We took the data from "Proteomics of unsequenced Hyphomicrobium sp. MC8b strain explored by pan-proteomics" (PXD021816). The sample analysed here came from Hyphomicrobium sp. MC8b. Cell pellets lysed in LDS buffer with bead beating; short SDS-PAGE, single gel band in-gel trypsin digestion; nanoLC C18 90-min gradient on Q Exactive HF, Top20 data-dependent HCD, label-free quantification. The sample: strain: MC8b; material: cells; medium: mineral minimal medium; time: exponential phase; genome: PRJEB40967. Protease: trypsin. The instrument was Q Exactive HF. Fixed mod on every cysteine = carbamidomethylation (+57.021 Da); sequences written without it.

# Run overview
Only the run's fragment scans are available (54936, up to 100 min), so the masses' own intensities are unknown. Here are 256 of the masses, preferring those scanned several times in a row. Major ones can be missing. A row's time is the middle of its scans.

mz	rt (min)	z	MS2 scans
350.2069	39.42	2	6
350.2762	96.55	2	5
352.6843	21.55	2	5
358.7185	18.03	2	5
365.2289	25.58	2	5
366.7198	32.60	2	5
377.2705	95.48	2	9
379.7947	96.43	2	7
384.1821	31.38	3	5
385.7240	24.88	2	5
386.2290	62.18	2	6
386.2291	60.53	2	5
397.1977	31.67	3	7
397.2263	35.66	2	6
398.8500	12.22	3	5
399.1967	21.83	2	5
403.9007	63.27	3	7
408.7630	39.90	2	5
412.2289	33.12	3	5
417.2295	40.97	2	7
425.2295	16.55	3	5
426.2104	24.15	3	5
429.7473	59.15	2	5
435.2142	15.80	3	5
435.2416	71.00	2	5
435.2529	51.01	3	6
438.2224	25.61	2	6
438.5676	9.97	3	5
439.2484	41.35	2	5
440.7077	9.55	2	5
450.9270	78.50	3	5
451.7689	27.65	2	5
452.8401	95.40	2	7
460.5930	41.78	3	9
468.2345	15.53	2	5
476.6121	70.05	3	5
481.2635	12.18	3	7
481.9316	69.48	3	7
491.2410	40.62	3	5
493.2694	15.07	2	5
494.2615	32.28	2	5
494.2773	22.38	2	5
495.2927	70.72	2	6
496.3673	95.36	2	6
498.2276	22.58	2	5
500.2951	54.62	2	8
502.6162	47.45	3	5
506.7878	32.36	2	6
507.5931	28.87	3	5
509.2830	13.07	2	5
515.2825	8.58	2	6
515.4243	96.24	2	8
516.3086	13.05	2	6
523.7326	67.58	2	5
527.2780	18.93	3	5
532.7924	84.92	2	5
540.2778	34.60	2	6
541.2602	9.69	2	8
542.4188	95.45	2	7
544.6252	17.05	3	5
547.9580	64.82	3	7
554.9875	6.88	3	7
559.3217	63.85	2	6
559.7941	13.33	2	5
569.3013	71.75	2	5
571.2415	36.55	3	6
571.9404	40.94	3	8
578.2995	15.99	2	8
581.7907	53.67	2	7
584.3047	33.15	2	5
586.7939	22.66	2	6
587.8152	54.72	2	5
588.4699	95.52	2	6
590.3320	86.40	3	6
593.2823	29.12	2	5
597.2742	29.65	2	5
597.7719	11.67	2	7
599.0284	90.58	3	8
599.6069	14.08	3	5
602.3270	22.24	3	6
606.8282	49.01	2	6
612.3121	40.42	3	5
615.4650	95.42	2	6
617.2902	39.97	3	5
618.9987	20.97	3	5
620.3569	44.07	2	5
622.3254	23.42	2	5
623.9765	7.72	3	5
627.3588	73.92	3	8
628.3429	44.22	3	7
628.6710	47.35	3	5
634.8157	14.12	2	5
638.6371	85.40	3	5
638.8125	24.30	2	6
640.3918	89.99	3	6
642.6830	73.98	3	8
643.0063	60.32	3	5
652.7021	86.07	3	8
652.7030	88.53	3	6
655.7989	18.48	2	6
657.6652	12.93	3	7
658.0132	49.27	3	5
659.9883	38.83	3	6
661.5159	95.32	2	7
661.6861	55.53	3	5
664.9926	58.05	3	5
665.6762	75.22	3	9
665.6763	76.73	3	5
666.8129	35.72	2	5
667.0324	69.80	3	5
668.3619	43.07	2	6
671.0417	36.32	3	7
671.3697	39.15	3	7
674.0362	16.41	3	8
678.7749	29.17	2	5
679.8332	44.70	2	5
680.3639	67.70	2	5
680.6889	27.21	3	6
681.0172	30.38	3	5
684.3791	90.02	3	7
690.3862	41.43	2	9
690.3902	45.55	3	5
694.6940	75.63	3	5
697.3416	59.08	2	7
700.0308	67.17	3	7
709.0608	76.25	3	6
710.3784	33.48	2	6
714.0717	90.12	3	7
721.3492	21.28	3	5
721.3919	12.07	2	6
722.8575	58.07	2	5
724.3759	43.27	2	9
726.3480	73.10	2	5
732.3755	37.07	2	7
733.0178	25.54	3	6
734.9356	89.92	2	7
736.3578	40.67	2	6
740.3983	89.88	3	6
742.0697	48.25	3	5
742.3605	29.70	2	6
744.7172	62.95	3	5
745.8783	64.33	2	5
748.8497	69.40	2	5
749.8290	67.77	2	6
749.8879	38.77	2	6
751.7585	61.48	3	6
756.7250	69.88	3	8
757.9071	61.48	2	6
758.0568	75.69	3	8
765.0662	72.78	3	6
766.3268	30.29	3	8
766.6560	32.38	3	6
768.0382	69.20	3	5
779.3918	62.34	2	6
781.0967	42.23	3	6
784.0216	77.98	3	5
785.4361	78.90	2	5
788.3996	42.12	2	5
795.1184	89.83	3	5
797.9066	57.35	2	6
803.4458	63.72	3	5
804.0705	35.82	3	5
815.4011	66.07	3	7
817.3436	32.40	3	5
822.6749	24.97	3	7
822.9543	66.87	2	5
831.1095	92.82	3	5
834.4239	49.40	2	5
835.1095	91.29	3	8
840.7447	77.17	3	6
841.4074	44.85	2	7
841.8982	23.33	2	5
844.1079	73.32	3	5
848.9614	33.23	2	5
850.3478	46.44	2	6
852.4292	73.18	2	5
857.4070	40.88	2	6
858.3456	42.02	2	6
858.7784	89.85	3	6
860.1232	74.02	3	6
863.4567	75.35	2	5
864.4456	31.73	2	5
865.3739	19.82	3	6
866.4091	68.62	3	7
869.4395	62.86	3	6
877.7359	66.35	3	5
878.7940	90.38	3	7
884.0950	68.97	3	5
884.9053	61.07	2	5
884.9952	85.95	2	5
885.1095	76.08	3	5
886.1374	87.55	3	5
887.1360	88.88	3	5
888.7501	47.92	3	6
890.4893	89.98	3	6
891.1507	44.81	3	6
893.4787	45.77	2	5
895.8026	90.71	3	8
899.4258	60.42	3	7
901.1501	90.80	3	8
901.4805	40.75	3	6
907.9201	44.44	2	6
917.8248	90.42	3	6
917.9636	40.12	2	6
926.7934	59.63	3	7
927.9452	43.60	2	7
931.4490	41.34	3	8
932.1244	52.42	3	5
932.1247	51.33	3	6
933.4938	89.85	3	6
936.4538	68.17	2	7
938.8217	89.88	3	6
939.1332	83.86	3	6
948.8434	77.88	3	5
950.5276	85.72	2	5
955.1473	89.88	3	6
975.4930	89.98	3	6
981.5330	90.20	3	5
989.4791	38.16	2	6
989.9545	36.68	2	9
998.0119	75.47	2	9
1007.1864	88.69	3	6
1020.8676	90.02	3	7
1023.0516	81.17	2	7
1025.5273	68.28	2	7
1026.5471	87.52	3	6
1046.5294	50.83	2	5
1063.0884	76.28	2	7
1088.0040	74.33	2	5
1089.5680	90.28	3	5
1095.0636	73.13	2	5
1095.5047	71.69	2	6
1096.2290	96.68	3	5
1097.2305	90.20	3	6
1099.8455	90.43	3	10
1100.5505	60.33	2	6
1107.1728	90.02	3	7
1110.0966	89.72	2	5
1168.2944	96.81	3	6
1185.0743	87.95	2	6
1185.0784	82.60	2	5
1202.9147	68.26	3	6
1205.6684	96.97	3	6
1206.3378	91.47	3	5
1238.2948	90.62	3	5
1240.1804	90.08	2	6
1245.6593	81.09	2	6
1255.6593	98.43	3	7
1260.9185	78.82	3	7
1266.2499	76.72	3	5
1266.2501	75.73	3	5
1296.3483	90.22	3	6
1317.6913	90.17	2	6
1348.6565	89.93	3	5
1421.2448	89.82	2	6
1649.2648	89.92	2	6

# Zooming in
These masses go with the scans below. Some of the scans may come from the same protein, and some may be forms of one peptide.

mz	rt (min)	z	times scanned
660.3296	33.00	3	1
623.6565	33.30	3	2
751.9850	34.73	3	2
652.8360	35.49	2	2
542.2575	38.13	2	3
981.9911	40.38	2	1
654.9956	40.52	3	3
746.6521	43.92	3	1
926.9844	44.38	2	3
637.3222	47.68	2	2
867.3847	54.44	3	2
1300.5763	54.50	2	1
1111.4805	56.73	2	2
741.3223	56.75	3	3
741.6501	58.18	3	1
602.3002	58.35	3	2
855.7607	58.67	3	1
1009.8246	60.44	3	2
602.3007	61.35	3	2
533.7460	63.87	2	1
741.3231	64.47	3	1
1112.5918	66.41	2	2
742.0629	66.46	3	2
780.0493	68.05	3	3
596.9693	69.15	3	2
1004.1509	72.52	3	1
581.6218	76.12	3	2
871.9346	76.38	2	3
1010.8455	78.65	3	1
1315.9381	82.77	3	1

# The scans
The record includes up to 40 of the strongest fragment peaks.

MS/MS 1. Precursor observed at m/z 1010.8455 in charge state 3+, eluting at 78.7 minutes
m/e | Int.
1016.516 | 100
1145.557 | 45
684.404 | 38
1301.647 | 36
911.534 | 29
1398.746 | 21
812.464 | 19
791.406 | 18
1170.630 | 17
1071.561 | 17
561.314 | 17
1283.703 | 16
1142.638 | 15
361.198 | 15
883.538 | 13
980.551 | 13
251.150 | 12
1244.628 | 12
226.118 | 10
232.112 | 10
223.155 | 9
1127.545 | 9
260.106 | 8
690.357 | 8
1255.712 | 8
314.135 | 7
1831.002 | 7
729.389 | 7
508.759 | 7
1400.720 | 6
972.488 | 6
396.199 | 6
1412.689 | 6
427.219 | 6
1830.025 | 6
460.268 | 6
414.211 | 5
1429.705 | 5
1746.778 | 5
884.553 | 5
Peaks accounted for:
y8	1016.516
y9	1145.557
b6	684.404
y11	1301.647
b9	911.534
b13	1398.746
b8	812.464
y6	791.406
b11	1170.630
b10	1071.561
y4	561.314
b12	1283.703
a11	1142.638
y2	361.198
a9	883.538
y10	1244.628
int(PQ)	226.118
int(VC-CO)	232.112
y9-H2O	1127.545
int(VC)	260.106
y5	690.357
a12	1255.712
y8^2	508.759
y12-NH3	1412.689
y3	460.268
y12	1429.705
Candidates:
1) SLRVLDGAVCVLDSNQGVEPQTETVWR at M+2 [probable, 95%]
2) SLRVLDGAVCVLDSN(+0.98)QGVEPQTETVWR at M+1 [outside chance, 5%]
Either deamidation, or the instrument picked a heavier isotope.
Protein: Elongation factor G (fusA, N0B7G1, Hyphomicrobium denitrificans)

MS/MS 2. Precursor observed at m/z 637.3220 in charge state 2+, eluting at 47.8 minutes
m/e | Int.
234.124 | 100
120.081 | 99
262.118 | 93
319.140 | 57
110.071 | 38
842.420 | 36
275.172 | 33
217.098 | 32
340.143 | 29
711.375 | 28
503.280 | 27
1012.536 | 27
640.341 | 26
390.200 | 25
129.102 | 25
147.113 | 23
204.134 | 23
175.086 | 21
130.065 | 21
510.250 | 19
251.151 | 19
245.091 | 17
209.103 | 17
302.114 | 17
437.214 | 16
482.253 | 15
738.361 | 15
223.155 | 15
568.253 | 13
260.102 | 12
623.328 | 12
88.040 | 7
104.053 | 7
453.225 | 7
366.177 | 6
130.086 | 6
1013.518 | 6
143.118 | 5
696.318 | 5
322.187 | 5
Peaks accounted for:
a2	234.124
immonium F	120.081
b2	262.118
b3	319.140
immonium H	110.071
y8	842.420
y3	275.172
int(MAH)	340.143
y7	711.375
y5	503.280
y10	1012.536
y6	640.341
y4	390.200
y1-H2O	129.102
y1	147.113
y2	204.134
int(HI)	251.151
b2-NH3	245.091
int(AH)	209.103
b3-NH3	302.114
int(AHID)	437.214
int(HI-CO)	223.155
immonium D	88.040
immonium M	104.053
int(IMAH)	453.225
int(HID)	366.177
y1-NH3	130.086
int(AHI)	322.187
Candidates:
1) NFGIMAHIDAGK [secure, 99%]
Protein: Elongation factor G (fusA, N0B7G1, Hyphomicrobium denitrificans)

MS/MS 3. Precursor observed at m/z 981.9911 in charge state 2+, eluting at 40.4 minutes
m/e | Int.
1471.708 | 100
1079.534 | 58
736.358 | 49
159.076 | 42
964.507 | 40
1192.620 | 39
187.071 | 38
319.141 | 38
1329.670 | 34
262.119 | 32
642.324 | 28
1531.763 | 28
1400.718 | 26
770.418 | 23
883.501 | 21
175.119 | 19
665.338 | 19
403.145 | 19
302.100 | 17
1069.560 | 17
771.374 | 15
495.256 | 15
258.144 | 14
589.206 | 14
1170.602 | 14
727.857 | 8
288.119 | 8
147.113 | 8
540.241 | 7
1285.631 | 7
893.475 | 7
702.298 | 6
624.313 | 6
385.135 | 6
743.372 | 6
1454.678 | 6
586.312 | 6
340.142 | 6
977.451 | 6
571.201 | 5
Compared with scan 2, the neutral mass is about 689.34 Da heavier. Shared peaks include scan 2's b2 and b3. Moved by the same mass: scan 2's y2 to 893.475 (y8 here), y3 to 964.507 (y9 here), y4 to 1079.534 (y10 here), y5 to 1192.620 (y11 here), y6 to 1329.670 (y12 here).
Peaks accounted for:
y10	1079.534
int(DA-CO)	159.076
y9	964.507
y11	1192.620
int(DA)	187.071
b3	319.141
y12	1329.670
b2	262.119
y14	1531.763
y13	1400.718
y1	175.119
y12^2	665.338
y8	893.475
int(MAH)	340.142
Candidates:
1) NFGIMAHIDAGKTTTTER [secure, 99%]
Protein: Elongation factor G (fusA, N0B7G1, Hyphomicrobium denitrificans)

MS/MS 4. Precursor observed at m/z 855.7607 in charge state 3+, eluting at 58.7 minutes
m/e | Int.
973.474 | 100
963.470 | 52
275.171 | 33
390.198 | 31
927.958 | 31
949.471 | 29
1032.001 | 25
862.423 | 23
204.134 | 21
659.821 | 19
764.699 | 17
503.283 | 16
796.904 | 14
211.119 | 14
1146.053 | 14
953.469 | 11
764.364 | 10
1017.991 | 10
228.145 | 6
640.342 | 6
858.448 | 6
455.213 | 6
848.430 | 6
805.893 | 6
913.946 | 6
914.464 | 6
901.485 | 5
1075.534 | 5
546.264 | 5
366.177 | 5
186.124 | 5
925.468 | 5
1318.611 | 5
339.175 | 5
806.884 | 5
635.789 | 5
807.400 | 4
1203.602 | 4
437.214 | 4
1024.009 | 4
Against scan 2, the neutral mass is about 1291.63 Da heavier. Shared peaks include scan 2's y2, y3, y4, y5 and y6.
Peaks accounted for:
b8	973.474
b16^2	963.470
y3	275.171
y4	390.198
b15^2	927.958
b17^2	1032.001
y2	204.134
y5	503.283
y14^2	796.904
b2-NH3	211.119
b19^2	1146.053
b2	228.145
y6	640.342
b7	858.448
int(PIED)	455.213
b13^2	805.893
int(HID)	366.177
y2-H2O	186.124
b3-NH3	339.175
int(AHID)	437.214
y18^2	1024.009
Candidates:
1) ARQYPIEDYRNFGIMAHIDAGK [secure, 99%]
Protein: Elongation factor G (fusA, N0B7G1, Hyphomicrobium denitrificans)

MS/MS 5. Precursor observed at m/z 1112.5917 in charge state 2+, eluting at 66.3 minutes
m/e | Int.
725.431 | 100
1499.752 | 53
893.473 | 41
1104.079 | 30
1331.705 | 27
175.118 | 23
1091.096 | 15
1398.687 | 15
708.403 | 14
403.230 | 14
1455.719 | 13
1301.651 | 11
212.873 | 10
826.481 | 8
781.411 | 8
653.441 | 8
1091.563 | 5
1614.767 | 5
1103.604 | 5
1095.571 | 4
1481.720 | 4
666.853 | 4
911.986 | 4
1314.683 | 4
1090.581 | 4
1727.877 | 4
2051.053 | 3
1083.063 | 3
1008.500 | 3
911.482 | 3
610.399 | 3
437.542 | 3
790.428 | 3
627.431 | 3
Peaks accounted for:
b6	725.431
y13	1499.752
y7	893.473
p-NH3^2	1104.079
b12	1331.705
y1	175.118
y12	1398.687
b6-NH3	708.403
y3	403.230
y11	1301.651
b7	826.481
b14-H2O^2	781.411
y14	1614.767
p-H2O^2	1103.604
y13-H2O	1481.720
y16-H2O^2	911.986
b12-NH3	1314.683
y15	1727.877
y18-NH3	2051.053
y8	1008.500
b16^2	911.482
b5	610.399
b14^2	790.428
Candidates:
1) RLNIIDTPGHVDFTIEVER [secure, 99%]
Protein: Elongation factor G (fusA, N0B7G1, Hyphomicrobium denitrificans)

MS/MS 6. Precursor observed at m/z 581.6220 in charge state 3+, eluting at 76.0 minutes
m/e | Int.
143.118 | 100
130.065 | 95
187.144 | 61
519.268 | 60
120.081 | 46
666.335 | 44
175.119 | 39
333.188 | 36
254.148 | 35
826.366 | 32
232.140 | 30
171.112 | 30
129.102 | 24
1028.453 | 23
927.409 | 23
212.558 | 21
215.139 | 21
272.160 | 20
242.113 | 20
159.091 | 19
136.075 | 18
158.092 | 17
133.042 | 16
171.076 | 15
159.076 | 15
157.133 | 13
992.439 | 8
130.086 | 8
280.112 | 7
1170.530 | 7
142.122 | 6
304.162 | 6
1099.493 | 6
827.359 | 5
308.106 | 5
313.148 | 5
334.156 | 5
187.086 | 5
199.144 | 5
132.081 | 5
Peaks accounted for:
a2	143.118
int(IT-CO)	187.144
y4	519.268
immonium F	120.081
y5	666.335
y1	175.119
y3	333.188
b3-H2O	254.148
y6	826.366
y2	232.140
b2	171.112
y8	1028.453
y7	927.409
int(IT)	215.139
b3	272.160
immonium W	159.091
y1-NH3	158.092
immonium C(cam)	133.042
int(SA)	159.076
int(CF-CO)	280.112
y10	1170.530
y9	1099.493
int(CF)	308.106
int(FW)	334.156
Candidates:
1) GITITSAATTCFWTGR [secure, 99%]
Protein: Elongation factor G (fusA, N0B7G1, Hyphomicrobium denitrificans)

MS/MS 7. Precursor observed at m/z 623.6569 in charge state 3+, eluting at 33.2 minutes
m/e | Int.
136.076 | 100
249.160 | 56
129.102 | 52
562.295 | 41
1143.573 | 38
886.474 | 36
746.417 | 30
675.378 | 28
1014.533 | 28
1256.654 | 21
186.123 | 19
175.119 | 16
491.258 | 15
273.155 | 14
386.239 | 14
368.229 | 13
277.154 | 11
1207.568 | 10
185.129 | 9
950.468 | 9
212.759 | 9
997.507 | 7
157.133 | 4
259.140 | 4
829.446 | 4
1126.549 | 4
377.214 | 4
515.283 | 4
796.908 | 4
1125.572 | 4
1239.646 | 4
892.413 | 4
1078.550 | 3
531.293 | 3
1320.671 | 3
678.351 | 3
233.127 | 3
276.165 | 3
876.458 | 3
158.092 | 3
Peaks accounted for:
immonium Y	136.076
a2	249.160
y5	562.295
y11-CH4SO	1143.573
y9-CH4SO	886.474
y7	746.417
y6	675.378
y10-CH4SO	1014.533
y12-CH4SO	1256.654
int(GK)	186.123
y1	175.119
y4	491.258
int(SGK)	273.155
int(SGKL)	386.239
b2	277.154
y11	1207.568
int(AL)	185.129
y9	950.468
int(AL-CO)	157.133
y3	377.214
y15^2	796.908
b5-H2O	531.293
y12	1320.671
y2	276.165
y1-NH3	158.092
Candidates:
1) IYSGKLEQGM(+15.99)ALANTTR [secure, 99%]
Protein: a variant or close relative of Elongation factor G (fusA, N0B7G1, Hyphomicrobium denitrificans)

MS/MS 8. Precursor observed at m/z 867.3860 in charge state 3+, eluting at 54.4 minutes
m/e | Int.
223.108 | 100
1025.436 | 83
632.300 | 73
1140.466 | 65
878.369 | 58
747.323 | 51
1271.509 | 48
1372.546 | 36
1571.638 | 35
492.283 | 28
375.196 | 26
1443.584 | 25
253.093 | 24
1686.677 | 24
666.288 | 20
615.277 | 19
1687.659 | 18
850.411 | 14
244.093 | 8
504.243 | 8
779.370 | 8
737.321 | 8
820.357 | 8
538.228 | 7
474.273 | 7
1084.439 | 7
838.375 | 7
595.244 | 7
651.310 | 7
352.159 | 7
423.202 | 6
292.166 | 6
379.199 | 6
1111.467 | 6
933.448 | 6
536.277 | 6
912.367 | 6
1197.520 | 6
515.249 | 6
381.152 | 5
Peaks accounted for:
a2	223.108
y8	1025.436
y5	632.300
y9	1140.466
y7	878.369
y6	747.323
y10	1271.509
y11	1372.546
y14	1571.638
b4	492.283
y3	375.196
y12	1443.584
int(HD)	253.093
y15	1686.677
y5-NH3	615.277
int(DQ)	244.093
y4	504.243
b4-H2O	474.273
y22^3	838.375
int(VHD)	352.159
int(GEVH)	423.202
int(YK)	292.166
b3	379.199
y20^2	1111.467
y16^2	912.367
b9^2	515.249
int(HDGA)	381.152
Candidates:
1) SYKIGEVHDGAATMDFMDQEAER [secure, 99%]
Protein: Elongation factor G (fusA, N0B7G1, Hyphomicrobium denitrificans)

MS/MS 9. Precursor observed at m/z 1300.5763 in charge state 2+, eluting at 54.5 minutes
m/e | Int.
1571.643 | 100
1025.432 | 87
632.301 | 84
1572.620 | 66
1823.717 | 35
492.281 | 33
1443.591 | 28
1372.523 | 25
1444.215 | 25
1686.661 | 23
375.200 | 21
Same neutral mass as scan 8, at another charge and at about the same time. The peaks in common include that scan's b4, y3, y5, y8, y12, y14 and y15.
Peaks accounted for:
y14	1571.643
y8	1025.432
y5	632.301
y16	1823.717
b4	492.281
y12	1443.591
y15	1686.661
y3	375.200
Candidates:
1) SYKIGEVHDGAATMDFMDQEAER [probable, 90%]
Protein: Elongation factor G (fusA, N0B7G1, Hyphomicrobium denitrificans)

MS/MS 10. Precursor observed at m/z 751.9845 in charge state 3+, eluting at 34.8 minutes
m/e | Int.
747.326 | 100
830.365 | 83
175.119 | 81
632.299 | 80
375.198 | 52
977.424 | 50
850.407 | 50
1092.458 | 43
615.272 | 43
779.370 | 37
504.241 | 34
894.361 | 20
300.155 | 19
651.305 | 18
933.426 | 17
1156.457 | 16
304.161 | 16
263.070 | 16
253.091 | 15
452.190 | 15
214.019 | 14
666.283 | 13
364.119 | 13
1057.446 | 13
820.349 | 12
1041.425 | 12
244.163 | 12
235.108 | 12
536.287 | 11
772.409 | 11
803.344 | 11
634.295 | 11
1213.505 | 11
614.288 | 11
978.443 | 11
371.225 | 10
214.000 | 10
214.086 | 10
Against scan 8, this peptide measures about 346.20 Da lighter. Shared peaks include scan 8's y3, y4, y5 and y6.
Peaks accounted for:
y6	747.326
y7-CH4SO	830.365
y1	175.119
y5	632.299
y3	375.198
b9	850.407
y9-CH4SO	1092.458
y5-NH3	615.272
b8	779.370
y4	504.241
y7	894.361
b3	300.155
b6	651.305
y9	1156.457
y2	304.161
int(M(+15.99)D)	263.070
int(HD)	253.091
int(TM(+15.99)D)	364.119
y8	1041.425
b5	536.287
b12	1213.505
y5-H2O	614.288
Candidates:
1) IGEVHDGAATM(+15.99)DFM(+15.99)DQEAER [secure, 99%]
Protein: Elongation factor G (fusA, N0B7G1, Hyphomicrobium denitrificans)

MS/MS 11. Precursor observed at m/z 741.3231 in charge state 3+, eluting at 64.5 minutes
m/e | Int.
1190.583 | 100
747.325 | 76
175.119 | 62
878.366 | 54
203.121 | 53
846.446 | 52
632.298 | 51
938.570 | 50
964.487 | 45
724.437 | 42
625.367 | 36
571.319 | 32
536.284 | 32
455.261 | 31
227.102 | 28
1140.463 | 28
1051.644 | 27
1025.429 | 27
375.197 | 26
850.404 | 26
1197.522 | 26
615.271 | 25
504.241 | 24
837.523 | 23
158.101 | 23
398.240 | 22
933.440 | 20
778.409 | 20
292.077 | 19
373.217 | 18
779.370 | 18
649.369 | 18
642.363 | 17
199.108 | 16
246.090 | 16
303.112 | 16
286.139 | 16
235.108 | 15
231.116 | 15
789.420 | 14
Relative to scan 10, this peptide measures about 31.98 Da lighter. Shared peaks include scan 10's b5, b8, b9, y1, y3, y4, y5 and y6.
Peaks accounted for:
y6	747.325
y1	175.119
y7	878.366
y5	632.298
b5	536.284
y9	1140.463
y8	1025.429
y3	375.197
b9	850.404
b12	1197.522
y5-NH3	615.271
y4	504.241
b10-H2O	933.440
b8	779.370
int(GEV)	286.139
Candidates:
1) IGEVHDGAATMDFMDQEAER [secure, 99%]
Protein: Elongation factor G (fusA, N0B7G1, Hyphomicrobium denitrificans)

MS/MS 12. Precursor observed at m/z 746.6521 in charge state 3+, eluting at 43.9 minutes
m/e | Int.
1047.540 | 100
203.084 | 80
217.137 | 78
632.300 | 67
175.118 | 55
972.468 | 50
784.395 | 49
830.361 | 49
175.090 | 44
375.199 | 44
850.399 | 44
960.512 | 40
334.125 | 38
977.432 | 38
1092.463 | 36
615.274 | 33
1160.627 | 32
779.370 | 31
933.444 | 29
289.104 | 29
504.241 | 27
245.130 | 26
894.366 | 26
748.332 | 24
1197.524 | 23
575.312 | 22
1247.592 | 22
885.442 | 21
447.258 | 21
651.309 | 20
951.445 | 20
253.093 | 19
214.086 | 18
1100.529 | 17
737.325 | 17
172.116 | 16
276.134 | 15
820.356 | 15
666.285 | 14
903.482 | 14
Relative to scan 10, the neutral mass is about 16.00 Da lighter. Recurring here: scan 10's b6, b8, b9, y1, y3, y4, y5 and y7. Moved by the same mass: that scan's b12 to 1197.524.
Peaks accounted for:
y5	632.300
y1	175.118
y7-CH4SO	830.361
y3	375.199
b9	850.399
y8-CH4SO	977.432
y9-CH4SO	1092.463
y5-NH3	615.274
b8	779.370
b10-H2O	933.444
y4	504.241
y7	894.366
b12	1197.524
b6	651.309
b10	951.445
Candidates:
1) IGEVHDGAATMDFM(+15.99)DQEAER [secure, 98%]
Protein: Elongation factor G (fusA, N0B7G1, Hyphomicrobium denitrificans)

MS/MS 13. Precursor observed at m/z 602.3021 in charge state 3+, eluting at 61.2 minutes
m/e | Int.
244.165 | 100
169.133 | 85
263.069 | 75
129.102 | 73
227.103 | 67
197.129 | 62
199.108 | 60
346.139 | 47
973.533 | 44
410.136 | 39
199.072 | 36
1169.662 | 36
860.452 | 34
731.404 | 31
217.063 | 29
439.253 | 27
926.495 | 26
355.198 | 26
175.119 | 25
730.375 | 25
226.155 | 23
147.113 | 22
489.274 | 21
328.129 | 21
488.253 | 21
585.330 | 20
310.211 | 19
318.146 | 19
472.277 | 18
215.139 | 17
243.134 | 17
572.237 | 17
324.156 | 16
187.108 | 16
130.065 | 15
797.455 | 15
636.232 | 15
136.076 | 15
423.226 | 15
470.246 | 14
Peaks accounted for:
y2	244.165
y1-H2O	129.102
y8	973.533
y10	1169.662
y7	860.452
y6	731.404
int(PVIE)	439.253
y3-H2O	355.198
y2-H2O	226.155
y1	147.113
int(EMKV)	488.253
y10^2	585.330
int(PVI)	310.211
y4	472.277
b5-CH4SO	572.237
y3^2	187.108
b5	636.232
Candidates:
1) M(+15.99)EFPN(+0.98)PVIEMKVEPK [probable, 90%]
Protein: a variant or close relative of Elongation factor G (fusA, N0B7G1, Hyphomicrobium denitrificans)

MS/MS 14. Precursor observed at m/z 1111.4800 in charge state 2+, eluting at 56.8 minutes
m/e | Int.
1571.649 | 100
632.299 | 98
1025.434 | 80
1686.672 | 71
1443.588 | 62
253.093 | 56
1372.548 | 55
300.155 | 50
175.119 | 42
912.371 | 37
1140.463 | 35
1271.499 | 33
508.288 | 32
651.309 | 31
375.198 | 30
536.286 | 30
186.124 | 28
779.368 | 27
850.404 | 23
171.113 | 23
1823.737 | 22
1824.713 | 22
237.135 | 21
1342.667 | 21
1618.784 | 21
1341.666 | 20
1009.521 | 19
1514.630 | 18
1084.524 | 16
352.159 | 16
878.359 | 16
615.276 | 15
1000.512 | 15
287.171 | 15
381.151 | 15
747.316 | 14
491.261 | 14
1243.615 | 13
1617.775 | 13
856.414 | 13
Same neutral mass as scan 11, in a different charge state, but 8 min earlier. The peaks in common include that scan's b8, b9, y1, y3, y5, y7, y8 and y9.
Peaks accounted for:
y14	1571.649
y5	632.299
y8	1025.434
y15	1686.672
y12	1443.588
int(HD)	253.093
y11	1372.548
b3	300.155
y1	175.119
y16^2	912.371
y9	1140.463
y10	1271.499
a5	508.288
b6	651.309
y3	375.198
b5	536.286
b8	779.368
b9	850.404
b2	171.113
y16	1823.737
int(VH)	237.135
y13	1514.630
int(VHD)	352.159
y7	878.359
y5-NH3	615.276
int(HDGA)	381.151
Candidates:
1) IGEVHDGAATMDFMDQEAER [secure, 99%]
Protein: Elongation factor G (fusA, N0B7G1, Hyphomicrobium denitrificans)

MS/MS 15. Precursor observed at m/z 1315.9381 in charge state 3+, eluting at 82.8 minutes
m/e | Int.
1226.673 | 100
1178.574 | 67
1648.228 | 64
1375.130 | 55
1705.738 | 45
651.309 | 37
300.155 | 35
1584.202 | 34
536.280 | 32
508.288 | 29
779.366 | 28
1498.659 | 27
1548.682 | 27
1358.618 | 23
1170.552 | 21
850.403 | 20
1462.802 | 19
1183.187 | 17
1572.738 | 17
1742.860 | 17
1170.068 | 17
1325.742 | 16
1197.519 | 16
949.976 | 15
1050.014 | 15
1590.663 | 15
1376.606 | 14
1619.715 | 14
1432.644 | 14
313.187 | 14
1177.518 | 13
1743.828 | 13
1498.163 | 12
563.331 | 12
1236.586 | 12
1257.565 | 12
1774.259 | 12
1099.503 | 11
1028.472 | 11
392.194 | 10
Relative to scan 11, this peptide measures about 1723.85 Da heavier. Recurring here: scan 11's b5, b8, b9 and b12.
Peaks accounted for:
y21^2	1178.574
y30^2	1648.228
y24^2	1375.130
y31^2	1705.738
b6	651.309
b3	300.155
y28^2	1584.202
b5	536.280
a5	508.288
b8	779.366
y26^2 isotope	1498.659
y27^2	1548.682
y12	1358.618
y10	1170.552
b9	850.403
y14	1572.738
y16	1742.860
y21-NH3^2	1170.068
b12	1197.519
y17^2	949.976
y19^2	1050.014
b15	1590.663
y29^2	1619.715
y25^2	1432.644
y26^2	1498.163
y11	1257.565
y32^2	1774.259
y9	1099.503
y8	1028.472
Candidates:
1) IGEVHDGAATMDFMDQEAERGITITSAATTCFWTGR [secure, 99%]
Protein: Elongation factor G (fusA, N0B7G1, Hyphomicrobium denitrificans)

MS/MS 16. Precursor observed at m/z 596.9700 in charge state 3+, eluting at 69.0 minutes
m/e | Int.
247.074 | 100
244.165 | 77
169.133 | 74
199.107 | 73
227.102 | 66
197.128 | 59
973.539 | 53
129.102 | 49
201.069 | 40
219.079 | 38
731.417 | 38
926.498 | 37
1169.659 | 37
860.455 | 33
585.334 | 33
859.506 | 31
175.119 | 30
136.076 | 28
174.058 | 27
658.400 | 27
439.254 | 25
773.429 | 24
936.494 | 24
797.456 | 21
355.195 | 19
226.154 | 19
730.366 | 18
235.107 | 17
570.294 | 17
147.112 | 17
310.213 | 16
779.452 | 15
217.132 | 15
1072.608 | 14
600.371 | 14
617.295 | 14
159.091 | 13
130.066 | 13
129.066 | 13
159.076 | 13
Against scan 13, the neutral mass is about 16.00 Da lighter. Recurring here: scan 13's y1, y2, y6, y7, y8, y10 and y10^2.
Peaks accounted for:
y2	244.165
y8	973.539
y1-H2O	129.102
y6	731.417
y10	1169.659
y7	860.455
y10^2	585.334
int(PVIE)	439.254
y3-H2O	355.195
y2-H2O	226.154
int(PVIEM)	570.294
y1	147.112
int(PVI)	310.213
y9	1072.608
y5	600.371
Candidates:
1) MEFPN(+0.98)PVIEMKVEPK [probable, 85%]
2) MEFPNPVIEMKVEPK at M+1 [outside chance, 5%]
Either deamidation, or the instrument picked a heavier isotope.
Protein: a variant or close relative of Elongation factor G (fusA, N0B7G1, Hyphomicrobium denitrificans)

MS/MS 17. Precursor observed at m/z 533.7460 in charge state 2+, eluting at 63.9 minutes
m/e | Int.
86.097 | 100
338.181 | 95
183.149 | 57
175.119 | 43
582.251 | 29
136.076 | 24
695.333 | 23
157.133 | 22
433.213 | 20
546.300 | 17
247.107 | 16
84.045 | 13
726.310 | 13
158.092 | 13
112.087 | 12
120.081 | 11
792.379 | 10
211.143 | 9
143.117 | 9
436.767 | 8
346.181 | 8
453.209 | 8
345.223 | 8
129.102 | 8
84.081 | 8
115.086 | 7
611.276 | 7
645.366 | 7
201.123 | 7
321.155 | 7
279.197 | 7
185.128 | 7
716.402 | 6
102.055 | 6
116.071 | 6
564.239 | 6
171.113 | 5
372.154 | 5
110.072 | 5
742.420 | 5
Peaks accounted for:
immonium L/I	86.097
y2	338.181
int(PI-CO)	183.149
y1	175.119
y4	582.251
immonium Y	136.076
y5	695.333
a2	247.107
a1	84.045
y1-NH3	158.092
immonium R-NH3	112.087
int(PI)	211.143
y3	453.209
y2-NH3	321.155
immonium E	102.055
y4-H2O	564.239
b3	372.154
Candidates:
1) (-17.03)-QYPIEDYR [secure, 99%]
Protein: Elongation factor G (fusA, N0B7G1, Hyphomicrobium denitrificans)
Likely also present: AINGNGIVAAAVLSGNR, charge 3, m/z 532.96; its peaks: b2 185.128, y3 346.181, y4 433.213, y5 546.300, y6 645.366, y7 716.402

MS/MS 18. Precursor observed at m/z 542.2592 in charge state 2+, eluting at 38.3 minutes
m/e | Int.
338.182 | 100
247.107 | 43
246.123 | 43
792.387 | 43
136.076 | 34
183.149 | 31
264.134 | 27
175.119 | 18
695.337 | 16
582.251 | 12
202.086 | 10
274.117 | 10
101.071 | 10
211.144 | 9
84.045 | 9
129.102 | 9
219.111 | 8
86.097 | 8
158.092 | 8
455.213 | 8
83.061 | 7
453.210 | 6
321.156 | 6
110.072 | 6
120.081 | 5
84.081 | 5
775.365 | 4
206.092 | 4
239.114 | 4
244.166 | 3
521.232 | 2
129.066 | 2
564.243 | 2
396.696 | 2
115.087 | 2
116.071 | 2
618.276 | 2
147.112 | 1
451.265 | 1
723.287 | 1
Compared with scan 17, the neutral mass is about 17.03 Da heavier. The peaks in common include scan 17's y1, y2, y3, y4 and y5.
Peaks accounted for:
y2	338.182
y6	792.387
immonium Y	136.076
int(PI-CO)	183.149
a2	264.134
y1	175.119
y5	695.337
y4	582.251
b2-H2O	274.117
a1	101.071
int(PI)	211.144
immonium E-H2O	84.045
immonium L/I	86.097
y1-NH3	158.092
int(PIED)	455.213
y3	453.210
y2-NH3	321.156
y6-NH3	775.365
y4-H2O	564.243
y6^2	396.696
int(PIEDY)	618.276
Candidates:
1) QYPIEDYR [secure, 99%]
Protein: Elongation factor G (fusA, N0B7G1, Hyphomicrobium denitrificans)

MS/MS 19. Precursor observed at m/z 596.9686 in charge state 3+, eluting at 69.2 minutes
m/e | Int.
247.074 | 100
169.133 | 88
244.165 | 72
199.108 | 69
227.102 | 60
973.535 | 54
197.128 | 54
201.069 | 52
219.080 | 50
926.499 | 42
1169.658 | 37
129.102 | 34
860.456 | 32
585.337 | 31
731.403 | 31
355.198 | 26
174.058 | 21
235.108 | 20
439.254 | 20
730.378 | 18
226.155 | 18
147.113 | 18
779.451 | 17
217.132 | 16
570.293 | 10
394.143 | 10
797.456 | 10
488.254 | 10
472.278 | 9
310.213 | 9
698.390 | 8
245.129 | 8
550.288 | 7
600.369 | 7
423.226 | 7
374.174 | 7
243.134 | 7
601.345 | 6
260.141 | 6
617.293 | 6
The same precursor as scan 16 and at about the same time. Recurring here: scan 16's y1, y2, y5, y6, y7, y8, y10 and y10^2.
Peaks accounted for:
y2	244.165
y8	973.535
y10	1169.658
y1-H2O	129.102
y7	860.456
y10^2	585.337
y6	731.403
y3-H2O	355.198
int(PVIE)	439.254
y2-H2O	226.155
y1	147.113
int(PVIEM)	570.293
int(EMKV)	488.254
y4	472.278
int(PVI)	310.213
int(PVIEMK)	698.390
y5	600.369
int(IEM)	374.174
Candidates:
1) MEFPN(+0.98)PVIEMKVEPK [probable, 90%]
Protein: a variant or close relative of Elongation factor G (fusA, N0B7G1, Hyphomicrobium denitrificans)

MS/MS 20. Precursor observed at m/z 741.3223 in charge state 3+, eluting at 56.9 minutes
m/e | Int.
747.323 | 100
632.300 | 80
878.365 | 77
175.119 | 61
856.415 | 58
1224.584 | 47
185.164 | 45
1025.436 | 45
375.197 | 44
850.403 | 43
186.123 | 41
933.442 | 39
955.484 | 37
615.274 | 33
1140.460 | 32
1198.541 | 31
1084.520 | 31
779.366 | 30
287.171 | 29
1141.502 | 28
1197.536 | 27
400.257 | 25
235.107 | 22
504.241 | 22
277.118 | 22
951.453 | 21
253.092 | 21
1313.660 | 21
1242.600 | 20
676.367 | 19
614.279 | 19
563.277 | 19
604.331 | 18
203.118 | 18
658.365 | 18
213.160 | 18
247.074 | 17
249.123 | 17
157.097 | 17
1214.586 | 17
Same neutral mass as scan 14, in a different charge state and at about the same time. Recurring here: that scan's b8, b9, y1, y3, y5, y7, y8 and y9.
Peaks accounted for:
y6	747.323
y5	632.300
y7	878.365
y1	175.119
y8	1025.436
y3	375.197
b9	850.403
b10-H2O	933.442
y5-NH3	615.274
y9	1140.460
b8	779.366
y4	504.241
b10	951.453
int(HD)	253.092
int(MD)	247.074
Candidates:
1) IGEVHDGAATMDFMDQEAER [secure, 99%]
Protein: Elongation factor G (fusA, N0B7G1, Hyphomicrobium denitrificans)

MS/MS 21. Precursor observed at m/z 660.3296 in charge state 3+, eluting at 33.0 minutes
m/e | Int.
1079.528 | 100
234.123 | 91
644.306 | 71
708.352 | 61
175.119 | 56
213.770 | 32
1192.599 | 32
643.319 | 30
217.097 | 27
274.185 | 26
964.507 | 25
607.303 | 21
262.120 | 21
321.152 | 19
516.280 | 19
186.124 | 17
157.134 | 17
Compared with scan 3, the neutral mass is about 16.00 Da heavier. Shared peaks include scan 3's b2, y1, y9, y10 and y11.
Peaks accounted for:
y10	1079.528
a2	234.123
y6	708.352
y1	175.119
y11	1192.599
y9	964.507
y5	607.303
b2	262.120
int(GK)	186.124
Candidates:
1) NFGIM(+15.99)AHIDAGKTTTTER [probable, 90%]
Protein: Elongation factor G (fusA, N0B7G1, Hyphomicrobium denitrificans)

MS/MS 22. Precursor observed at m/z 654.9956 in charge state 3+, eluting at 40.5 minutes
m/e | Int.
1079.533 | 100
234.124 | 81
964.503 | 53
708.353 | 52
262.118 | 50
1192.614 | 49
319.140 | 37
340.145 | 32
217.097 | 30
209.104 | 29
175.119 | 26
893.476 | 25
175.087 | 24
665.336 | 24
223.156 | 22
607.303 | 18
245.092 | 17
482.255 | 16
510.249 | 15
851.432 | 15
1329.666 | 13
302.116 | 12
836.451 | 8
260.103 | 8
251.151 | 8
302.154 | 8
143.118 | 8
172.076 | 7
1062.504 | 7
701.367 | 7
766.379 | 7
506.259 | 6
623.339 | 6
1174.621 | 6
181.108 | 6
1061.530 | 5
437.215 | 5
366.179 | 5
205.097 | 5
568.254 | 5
Same neutral mass as scan 3, at another charge and at about the same time. The peaks in common include that scan's b3, y1, y8, y9, y10, y11, y12 and y12^2.
Peaks accounted for:
y10	1079.533
a2	234.124
y9	964.503
y6	708.353
b2	262.118
y11	1192.614
b3	319.140
int(MAH)	340.145
int(AH)	209.104
y1	175.119
y8	893.476
y12^2	665.336
int(HI-CO)	223.156
y5	607.303
b2-NH3	245.092
y16^2	851.432
y12	1329.666
b3-NH3	302.116
y7	836.451
int(HI)	251.151
int(GIM)	302.154
y10-NH3	1062.504
y14^2	766.379
y4	506.259
int(AH-CO)	181.108
y10-H2O	1061.530
int(AHID)	437.215
int(HID)	366.179
int(FG)	205.097
Candidates:
1) NFGIMAHIDAGKTTTTER [secure, 99%]
Protein: Elongation factor G (fusA, N0B7G1, Hyphomicrobium denitrificans)

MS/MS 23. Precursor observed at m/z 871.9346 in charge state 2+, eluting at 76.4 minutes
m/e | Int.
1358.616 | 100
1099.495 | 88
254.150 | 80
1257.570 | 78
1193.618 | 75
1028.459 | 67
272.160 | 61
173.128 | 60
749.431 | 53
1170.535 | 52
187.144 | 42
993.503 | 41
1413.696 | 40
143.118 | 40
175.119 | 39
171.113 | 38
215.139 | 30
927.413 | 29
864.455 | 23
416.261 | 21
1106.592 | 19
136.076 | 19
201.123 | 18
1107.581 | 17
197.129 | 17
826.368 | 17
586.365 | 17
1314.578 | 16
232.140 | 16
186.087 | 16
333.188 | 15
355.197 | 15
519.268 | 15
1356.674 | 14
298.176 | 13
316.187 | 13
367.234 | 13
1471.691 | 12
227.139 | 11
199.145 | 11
The same neutral mass as scan 6, at another charge and at about the same time. Shared peaks include scan 6's y2, y3, y4, y6, y7, y8, y9 and y10.
Peaks accounted for:
y12	1358.616
y9	1099.495
b3-H2O	254.150
y11	1257.570
y8	1028.459
b3	272.160
y10	1170.535
int(IT-CO)	187.144
a2	143.118
y1	175.119
b2	171.113
int(IT)	215.139
y7	927.413
int(IT-H2O)	197.129
y6	826.368
y2	232.140
y3	333.188
y4	519.268
int(TIT-H2O)	298.176
int(TIT)	316.187
b4-H2O	367.234
y13	1471.691
Candidates:
1) GITITSAATTCFWTGR [secure, 99%]
Protein: Elongation factor G (fusA, N0B7G1, Hyphomicrobium denitrificans)

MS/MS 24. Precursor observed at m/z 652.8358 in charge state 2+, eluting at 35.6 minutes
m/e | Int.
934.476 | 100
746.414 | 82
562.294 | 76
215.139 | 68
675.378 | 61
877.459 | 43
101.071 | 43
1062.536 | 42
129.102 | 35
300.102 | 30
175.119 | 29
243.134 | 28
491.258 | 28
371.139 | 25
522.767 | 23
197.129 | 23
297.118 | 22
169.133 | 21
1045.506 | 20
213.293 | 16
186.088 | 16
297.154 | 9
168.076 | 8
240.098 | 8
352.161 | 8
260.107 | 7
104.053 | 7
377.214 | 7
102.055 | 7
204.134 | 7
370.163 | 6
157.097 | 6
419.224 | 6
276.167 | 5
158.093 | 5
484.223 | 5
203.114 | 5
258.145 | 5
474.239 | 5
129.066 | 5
Compared with scan 7, the neutral mass is about 564.29 Da lighter. The peaks in common include scan 7's y1, y2, y3, y4, y5, y6 and y7.
Peaks accounted for:
y9	934.476
y7	746.414
y5	562.294
a2	215.139
y6	675.378
y8	877.459
immonium Q	101.071
y10	1062.536
y1	175.119
b2	243.134
y4	491.258
y10-H2O^2	522.767
y10-NH3	1045.506
int(QG)	186.088
int(GMA)	260.107
immonium M	104.053
y3	377.214
immonium E	102.055
y2	276.167
y1-NH3	158.093
Candidates:
1) LEQGMALANTTR [secure, 99%]
Protein: a variant or close relative of Elongation factor G (fusA, N0B7G1, Hyphomicrobium denitrificans)

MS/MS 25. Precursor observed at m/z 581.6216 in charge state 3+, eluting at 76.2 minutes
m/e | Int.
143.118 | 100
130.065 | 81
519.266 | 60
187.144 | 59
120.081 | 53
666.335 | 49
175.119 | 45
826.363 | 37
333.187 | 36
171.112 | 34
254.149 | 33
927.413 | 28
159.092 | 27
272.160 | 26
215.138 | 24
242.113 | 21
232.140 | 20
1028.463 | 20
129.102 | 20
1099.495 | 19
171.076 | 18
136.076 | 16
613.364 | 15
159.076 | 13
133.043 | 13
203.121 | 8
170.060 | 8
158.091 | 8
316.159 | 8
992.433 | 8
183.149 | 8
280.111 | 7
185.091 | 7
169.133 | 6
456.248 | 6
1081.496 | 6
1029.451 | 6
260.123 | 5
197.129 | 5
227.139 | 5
The same precursor as scan 6 and at about the same time. Recurring here: that scan's y2, y3, y4, y5, y6, y7, y8 and y9.
Peaks accounted for:
a2	143.118
y4	519.266
int(IT-CO)	187.144
immonium F	120.081
y5	666.335
y1	175.119
y6	826.363
y3	333.187
b2	171.112
b3-H2O	254.149
y7	927.413
immonium W	159.092
b3	272.160
int(IT)	215.138
int(TSA-H2O)	242.113
y2	232.140
y8	1028.463
y9	1099.495
int(SA)	159.076
immonium C(cam)	133.043
y1-NH3	158.091
y3-NH3	316.159
y9-H2O	1081.496
int(TSA)	260.123
int(IT-H2O)	197.129
Candidates:
1) GITITSAATTCFWTGR [secure, 99%]
Protein: Elongation factor G (fusA, N0B7G1, Hyphomicrobium denitrificans)

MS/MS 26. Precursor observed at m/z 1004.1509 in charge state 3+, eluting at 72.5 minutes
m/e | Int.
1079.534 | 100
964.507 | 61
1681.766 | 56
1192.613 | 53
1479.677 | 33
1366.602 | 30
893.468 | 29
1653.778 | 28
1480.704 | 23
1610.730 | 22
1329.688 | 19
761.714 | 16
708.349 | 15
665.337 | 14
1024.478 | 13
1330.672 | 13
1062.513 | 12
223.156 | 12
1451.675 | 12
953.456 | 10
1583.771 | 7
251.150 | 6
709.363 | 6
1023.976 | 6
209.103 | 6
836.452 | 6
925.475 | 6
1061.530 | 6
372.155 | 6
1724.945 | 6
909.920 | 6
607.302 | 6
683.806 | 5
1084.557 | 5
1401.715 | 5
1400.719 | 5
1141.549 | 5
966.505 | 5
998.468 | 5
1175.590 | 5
Relative to scan 3, this peptide measures about 1047.46 Da heavier. Shared peaks include scan 3's y8, y9, y10, y11, y12, y12^2 and y13. Moved by the same mass: scan 3's b3 to 1366.602 (b11 here).
Peaks accounted for:
y10	1079.534
y9	964.507
b14	1681.766
y11	1192.613
b12	1479.677
b11	1366.602
y8	893.468
a14	1653.778
b13	1610.730
y12	1329.688
y6	708.349
y12^2	665.337
b17^2 isotope	1024.478
y10-NH3	1062.513
int(HI-CO)	223.156
int(HI)	251.150
b17^2	1023.976
int(AH)	209.103
y7	836.452
y10-H2O	1061.530
b3	372.155
b15^2	909.920
y5	607.302
b11^2	683.806
y13 isotope	1401.715
y13	1400.719
p-NH3^3	998.468
y11-NH3	1175.590
Candidates:
1) (-17.03)-QYPIEDYRNFGIMAHIDAGKTTTTER [secure, 99%]
Protein: Elongation factor G (fusA, N0B7G1, Hyphomicrobium denitrificans)

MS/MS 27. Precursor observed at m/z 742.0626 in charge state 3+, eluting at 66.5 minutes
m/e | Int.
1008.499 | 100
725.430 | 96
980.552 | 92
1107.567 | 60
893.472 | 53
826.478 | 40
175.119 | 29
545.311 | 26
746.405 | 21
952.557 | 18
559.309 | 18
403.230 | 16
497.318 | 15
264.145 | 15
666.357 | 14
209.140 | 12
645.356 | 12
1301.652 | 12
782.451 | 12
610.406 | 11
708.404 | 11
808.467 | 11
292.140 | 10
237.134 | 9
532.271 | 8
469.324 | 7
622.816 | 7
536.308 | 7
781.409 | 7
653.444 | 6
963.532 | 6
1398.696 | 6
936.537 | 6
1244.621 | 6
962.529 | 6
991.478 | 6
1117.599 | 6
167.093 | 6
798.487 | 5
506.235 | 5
The same neutral mass as scan 5, at another charge and at about the same time. Recurring here: scan 5's b6, b7, y1, y3, y7, y8, y11 and y12.
Peaks accounted for:
y8	1008.499
b6	725.430
b9	980.552
y9	1107.567
y7	893.472
b7	826.478
y1	175.119
y6	746.405
a9	952.557
b10^2	559.309
y3	403.230
b4	497.318
b12^2	666.357
int(HV-CO)	209.140
y5	645.356
y11	1301.652
b5	610.406
b6-NH3	708.404
b7-H2O	808.467
int(PGH)	292.140
int(HV)	237.134
y4	532.271
a4	469.324
y10^2	622.816
b14-H2O^2	781.409
b9-NH3	963.532
y12	1398.696
y10	1244.621
y8-NH3	991.478
a7	798.487
int(PGHVD)	506.235
Candidates:
1) RLNIIDTPGHVDFTIEVER [secure, 99%]
Protein: Elongation factor G (fusA, N0B7G1, Hyphomicrobium denitrificans)

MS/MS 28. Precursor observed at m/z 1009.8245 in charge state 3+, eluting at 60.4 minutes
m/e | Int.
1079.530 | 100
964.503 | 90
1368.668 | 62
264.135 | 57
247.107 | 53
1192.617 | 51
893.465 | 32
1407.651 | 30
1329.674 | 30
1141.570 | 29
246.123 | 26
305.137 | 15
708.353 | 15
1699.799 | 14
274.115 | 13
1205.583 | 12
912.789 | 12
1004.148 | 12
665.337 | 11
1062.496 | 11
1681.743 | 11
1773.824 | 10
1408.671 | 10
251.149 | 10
Against scan 26, the neutral mass is about 17.02 Da heavier. The peaks in common include scan 26's y6, y8, y9, y10, y11, y12 and y12^2.
Peaks accounted for:
y10	1079.530
y9	964.503
y24^2	1368.668
a2	264.135
y11	1192.617
y8	893.465
y12	1329.674
y20^2	1141.570
y6	708.353
b2-H2O	274.115
y24^3	912.789
p-NH3^3	1004.148
y12^2	665.337
y10-NH3	1062.496
int(HI)	251.149
Candidates:
1) QYPIEDYRNFGIMAHIDAGKTTTTER [probable, 90%]
Protein: Elongation factor G (fusA, N0B7G1, Hyphomicrobium denitrificans)

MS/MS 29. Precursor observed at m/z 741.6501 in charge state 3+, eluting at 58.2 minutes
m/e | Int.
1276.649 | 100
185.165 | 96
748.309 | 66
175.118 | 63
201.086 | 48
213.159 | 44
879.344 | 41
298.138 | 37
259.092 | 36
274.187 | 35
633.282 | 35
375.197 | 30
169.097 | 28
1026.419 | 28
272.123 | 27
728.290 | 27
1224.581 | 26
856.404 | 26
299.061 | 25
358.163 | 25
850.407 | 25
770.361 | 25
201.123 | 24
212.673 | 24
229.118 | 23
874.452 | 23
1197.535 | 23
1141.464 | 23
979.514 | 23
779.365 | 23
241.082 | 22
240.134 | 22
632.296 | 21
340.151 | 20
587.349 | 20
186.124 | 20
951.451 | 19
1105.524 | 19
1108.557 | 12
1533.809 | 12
Relative to scan 11, the neutral mass is about 0.98 Da heavier. Shared peaks include scan 11's b8, b9, y1 and y3. Shifted by that mass: scan 11's y5 to 633.282, y6 to 748.309, y7 to 879.344, y8 to 1026.419.
Peaks accounted for:
y6	748.309
y1	175.118
y7	879.344
y5	633.282
y3	375.197
y8	1026.419
b9	850.407
b8	779.365
b10	951.451
Candidates:
1) IGEVHDGAATMDFMDQ(+0.98)EAER [probable, 95%]
Protein: Elongation factor G (fusA, N0B7G1, Hyphomicrobium denitrificans)

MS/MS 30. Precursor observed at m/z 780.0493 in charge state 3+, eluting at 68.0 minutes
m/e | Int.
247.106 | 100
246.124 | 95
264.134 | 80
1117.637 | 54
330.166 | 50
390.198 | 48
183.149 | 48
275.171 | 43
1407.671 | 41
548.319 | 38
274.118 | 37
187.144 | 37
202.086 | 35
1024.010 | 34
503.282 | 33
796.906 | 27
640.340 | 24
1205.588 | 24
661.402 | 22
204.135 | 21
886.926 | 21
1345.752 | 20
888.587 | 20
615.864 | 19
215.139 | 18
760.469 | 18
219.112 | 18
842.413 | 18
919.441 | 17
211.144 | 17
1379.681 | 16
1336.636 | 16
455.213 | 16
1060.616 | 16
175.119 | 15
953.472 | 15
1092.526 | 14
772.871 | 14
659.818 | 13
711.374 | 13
Compared with scan 4, this peptide measures about 227.13 Da lighter. The peaks in common include that scan's y2, y3, y4, y5, y6, y14^2 and y18^2.
Peaks accounted for:
a2	264.134
y4	390.198
y3	275.171
b2-H2O	274.118
y18^2	1024.010
y5	503.282
y14^2	796.906
y6	640.340
y2	204.135
y8	842.413
int(PIED)	455.213
y7	711.374
Candidates:
1) QYPIEDYRNFGIMAHIDAGK [probable, 90%]
Protein: Elongation factor G (fusA, N0B7G1, Hyphomicrobium denitrificans)

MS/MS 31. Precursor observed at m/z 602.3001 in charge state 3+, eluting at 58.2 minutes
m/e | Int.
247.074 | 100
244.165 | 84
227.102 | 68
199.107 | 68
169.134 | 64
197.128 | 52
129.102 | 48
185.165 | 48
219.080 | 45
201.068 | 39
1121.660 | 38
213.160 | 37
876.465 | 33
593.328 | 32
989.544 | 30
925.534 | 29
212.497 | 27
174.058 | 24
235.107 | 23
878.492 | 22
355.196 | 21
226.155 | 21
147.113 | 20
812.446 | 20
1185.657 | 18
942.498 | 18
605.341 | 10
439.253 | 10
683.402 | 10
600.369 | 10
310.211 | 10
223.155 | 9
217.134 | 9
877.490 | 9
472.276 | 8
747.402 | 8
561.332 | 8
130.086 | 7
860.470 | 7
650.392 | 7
The same precursor as scan 13, but 3 min earlier. A modification may sit on another residue here, which would move the fragments between the two sites. The peaks in common include scan 13's y1, y2 and y4.
Peaks accounted for:
y2	244.165
y1-H2O	129.102
y10-CH4SO	1121.660
y10^2	593.328
y8	989.544
y8-CH4SO	925.534
y3-H2O	355.196
y2-H2O	226.155
y1	147.113
y7-CH4SO	812.446
y10	1185.657
int(PVIE)	439.253
y6-CH4SO	683.402
y5	600.369
int(PVI)	310.211
y4	472.276
y6	747.402
y10-CH4SO^2	561.332
y1-NH3	130.086
Candidates:
1) MEFPN(+0.98)PVIEM(+15.99)KVEPK [probable, 85%]
Protein: a variant or close relative of Elongation factor G (fusA, N0B7G1, Hyphomicrobium denitrificans)

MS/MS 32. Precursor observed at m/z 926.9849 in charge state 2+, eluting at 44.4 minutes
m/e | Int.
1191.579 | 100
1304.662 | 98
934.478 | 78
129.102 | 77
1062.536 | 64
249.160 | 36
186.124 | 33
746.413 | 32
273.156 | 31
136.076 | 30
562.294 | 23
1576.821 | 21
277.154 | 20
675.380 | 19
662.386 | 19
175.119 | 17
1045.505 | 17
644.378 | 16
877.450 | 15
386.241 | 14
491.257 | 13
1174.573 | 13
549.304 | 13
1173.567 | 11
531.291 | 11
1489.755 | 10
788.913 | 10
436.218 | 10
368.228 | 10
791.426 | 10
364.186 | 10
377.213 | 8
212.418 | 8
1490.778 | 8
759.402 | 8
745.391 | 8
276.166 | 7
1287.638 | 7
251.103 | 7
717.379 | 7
Compared with scan 7, this peptide measures about 15.99 Da lighter. Recurring here: that scan's b2, y1, y2, y3, y4, y5, y6 and y7. Shifted by that mass, divided by the ion's charge: that scan's y9 to 934.478, y11 to 1191.579, y12 to 1304.662, y15^2 to 788.913.
Peaks accounted for:
y11	1191.579
y12	1304.662
y9	934.478
y10	1062.536
a2	249.160
int(GK)	186.124
y7	746.413
int(SGK)	273.156
immonium Y	136.076
y5	562.294
y15	1576.821
b2	277.154
y6	675.380
b6	662.386
y1	175.119
y10-NH3	1045.505
b6-H2O	644.378
y8	877.450
int(SGKL)	386.241
y4	491.257
y11-H2O isotope	1174.573
b5	549.304
y11-H2O	1173.567
b5-H2O	531.291
y15^2	788.913
int(YSGK)	436.218
b7	791.426
b3	364.186
y3	377.213
y14^2	745.391
y2	276.166
y12-NH3	1287.638
int(YS)	251.103
Candidates:
1) IYSGKLEQGMALANTTR [secure, 99%]
Protein: a variant or close relative of Elongation factor G (fusA, N0B7G1, Hyphomicrobium denitrificans)

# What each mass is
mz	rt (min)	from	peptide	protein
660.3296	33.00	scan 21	NFGIM(+15.99)AHIDAGKTTTTER	fusA
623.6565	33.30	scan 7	IYSGKLEQGM(+15.99)ALANTTR	a variant or close relative of fusA
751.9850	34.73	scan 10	IGEVHDGAATM(+15.99)DFM(+15.99)DQEAER	fusA
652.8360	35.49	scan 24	LEQGMALANTTR	a variant or close relative of fusA
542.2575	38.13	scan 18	QYPIEDYR	fusA
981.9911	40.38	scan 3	NFGIMAHIDAGKTTTTER	fusA
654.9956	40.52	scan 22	NFGIMAHIDAGKTTTTER	fusA
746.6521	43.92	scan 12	IGEVHDGAATMDFM(+15.99)DQEAER	fusA
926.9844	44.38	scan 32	IYSGKLEQGMALANTTR	a variant or close relative of fusA
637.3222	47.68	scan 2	NFGIMAHIDAGK	fusA
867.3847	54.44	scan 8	SYKIGEVHDGAATMDFMDQEAER	fusA
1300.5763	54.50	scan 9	SYKIGEVHDGAATMDFMDQEAER	fusA
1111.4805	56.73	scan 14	IGEVHDGAATMDFMDQEAER	fusA
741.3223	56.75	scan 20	IGEVHDGAATMDFMDQEAER	fusA
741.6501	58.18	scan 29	IGEVHDGAATMDFMDQ(+0.98)EAER	fusA
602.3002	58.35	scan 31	MEFPN(+0.98)PVIEM(+15.99)KVEPK	a variant or close relative of fusA
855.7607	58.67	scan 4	ARQYPIEDYRNFGIMAHIDAGK	fusA
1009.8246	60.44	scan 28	QYPIEDYRNFGIMAHIDAGKTTTTER	fusA
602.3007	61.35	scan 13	M(+15.99)EFPN(+0.98)PVIEMKVEPK	a variant or close relative of fusA
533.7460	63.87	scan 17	(-17.03)-QYPIEDYR	fusA
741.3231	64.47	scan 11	IGEVHDGAATMDFMDQEAER	fusA
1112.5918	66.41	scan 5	RLNIIDTPGHVDFTIEVER	fusA
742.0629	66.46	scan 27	RLNIIDTPGHVDFTIEVER	fusA
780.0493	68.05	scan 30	QYPIEDYRNFGIMAHIDAGK	fusA
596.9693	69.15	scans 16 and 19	MEFPN(+0.98)PVIEMKVEPK	a variant or close relative of fusA
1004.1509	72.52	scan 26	(-17.03)-QYPIEDYRNFGIMAHIDAGKTTTTER	fusA
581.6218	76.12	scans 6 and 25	GITITSAATTCFWTGR	fusA
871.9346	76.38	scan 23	GITITSAATTCFWTGR	fusA
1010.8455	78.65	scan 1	SLRVLDGAVCVLDSNQGVEPQTETVWR at M+2	fusA
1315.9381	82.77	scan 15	IGEVHDGAATMDFMDQEAERGITITSAATTCFWTGR	fusA

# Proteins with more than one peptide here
- Scans 1, 2, 3, 4, 5, 6, 7, 8, 9, 10, 11, 12, 13, 14, 15, 16, 17, 18, 19, 20, 21, 22, 23, 24, 25, 26, 27, 28, 29, 30, 31 and 32: 15 peptides of Elongation factor G (fusA, N0B7G1, Hyphomicrobium denitrificans) or of its close relatives.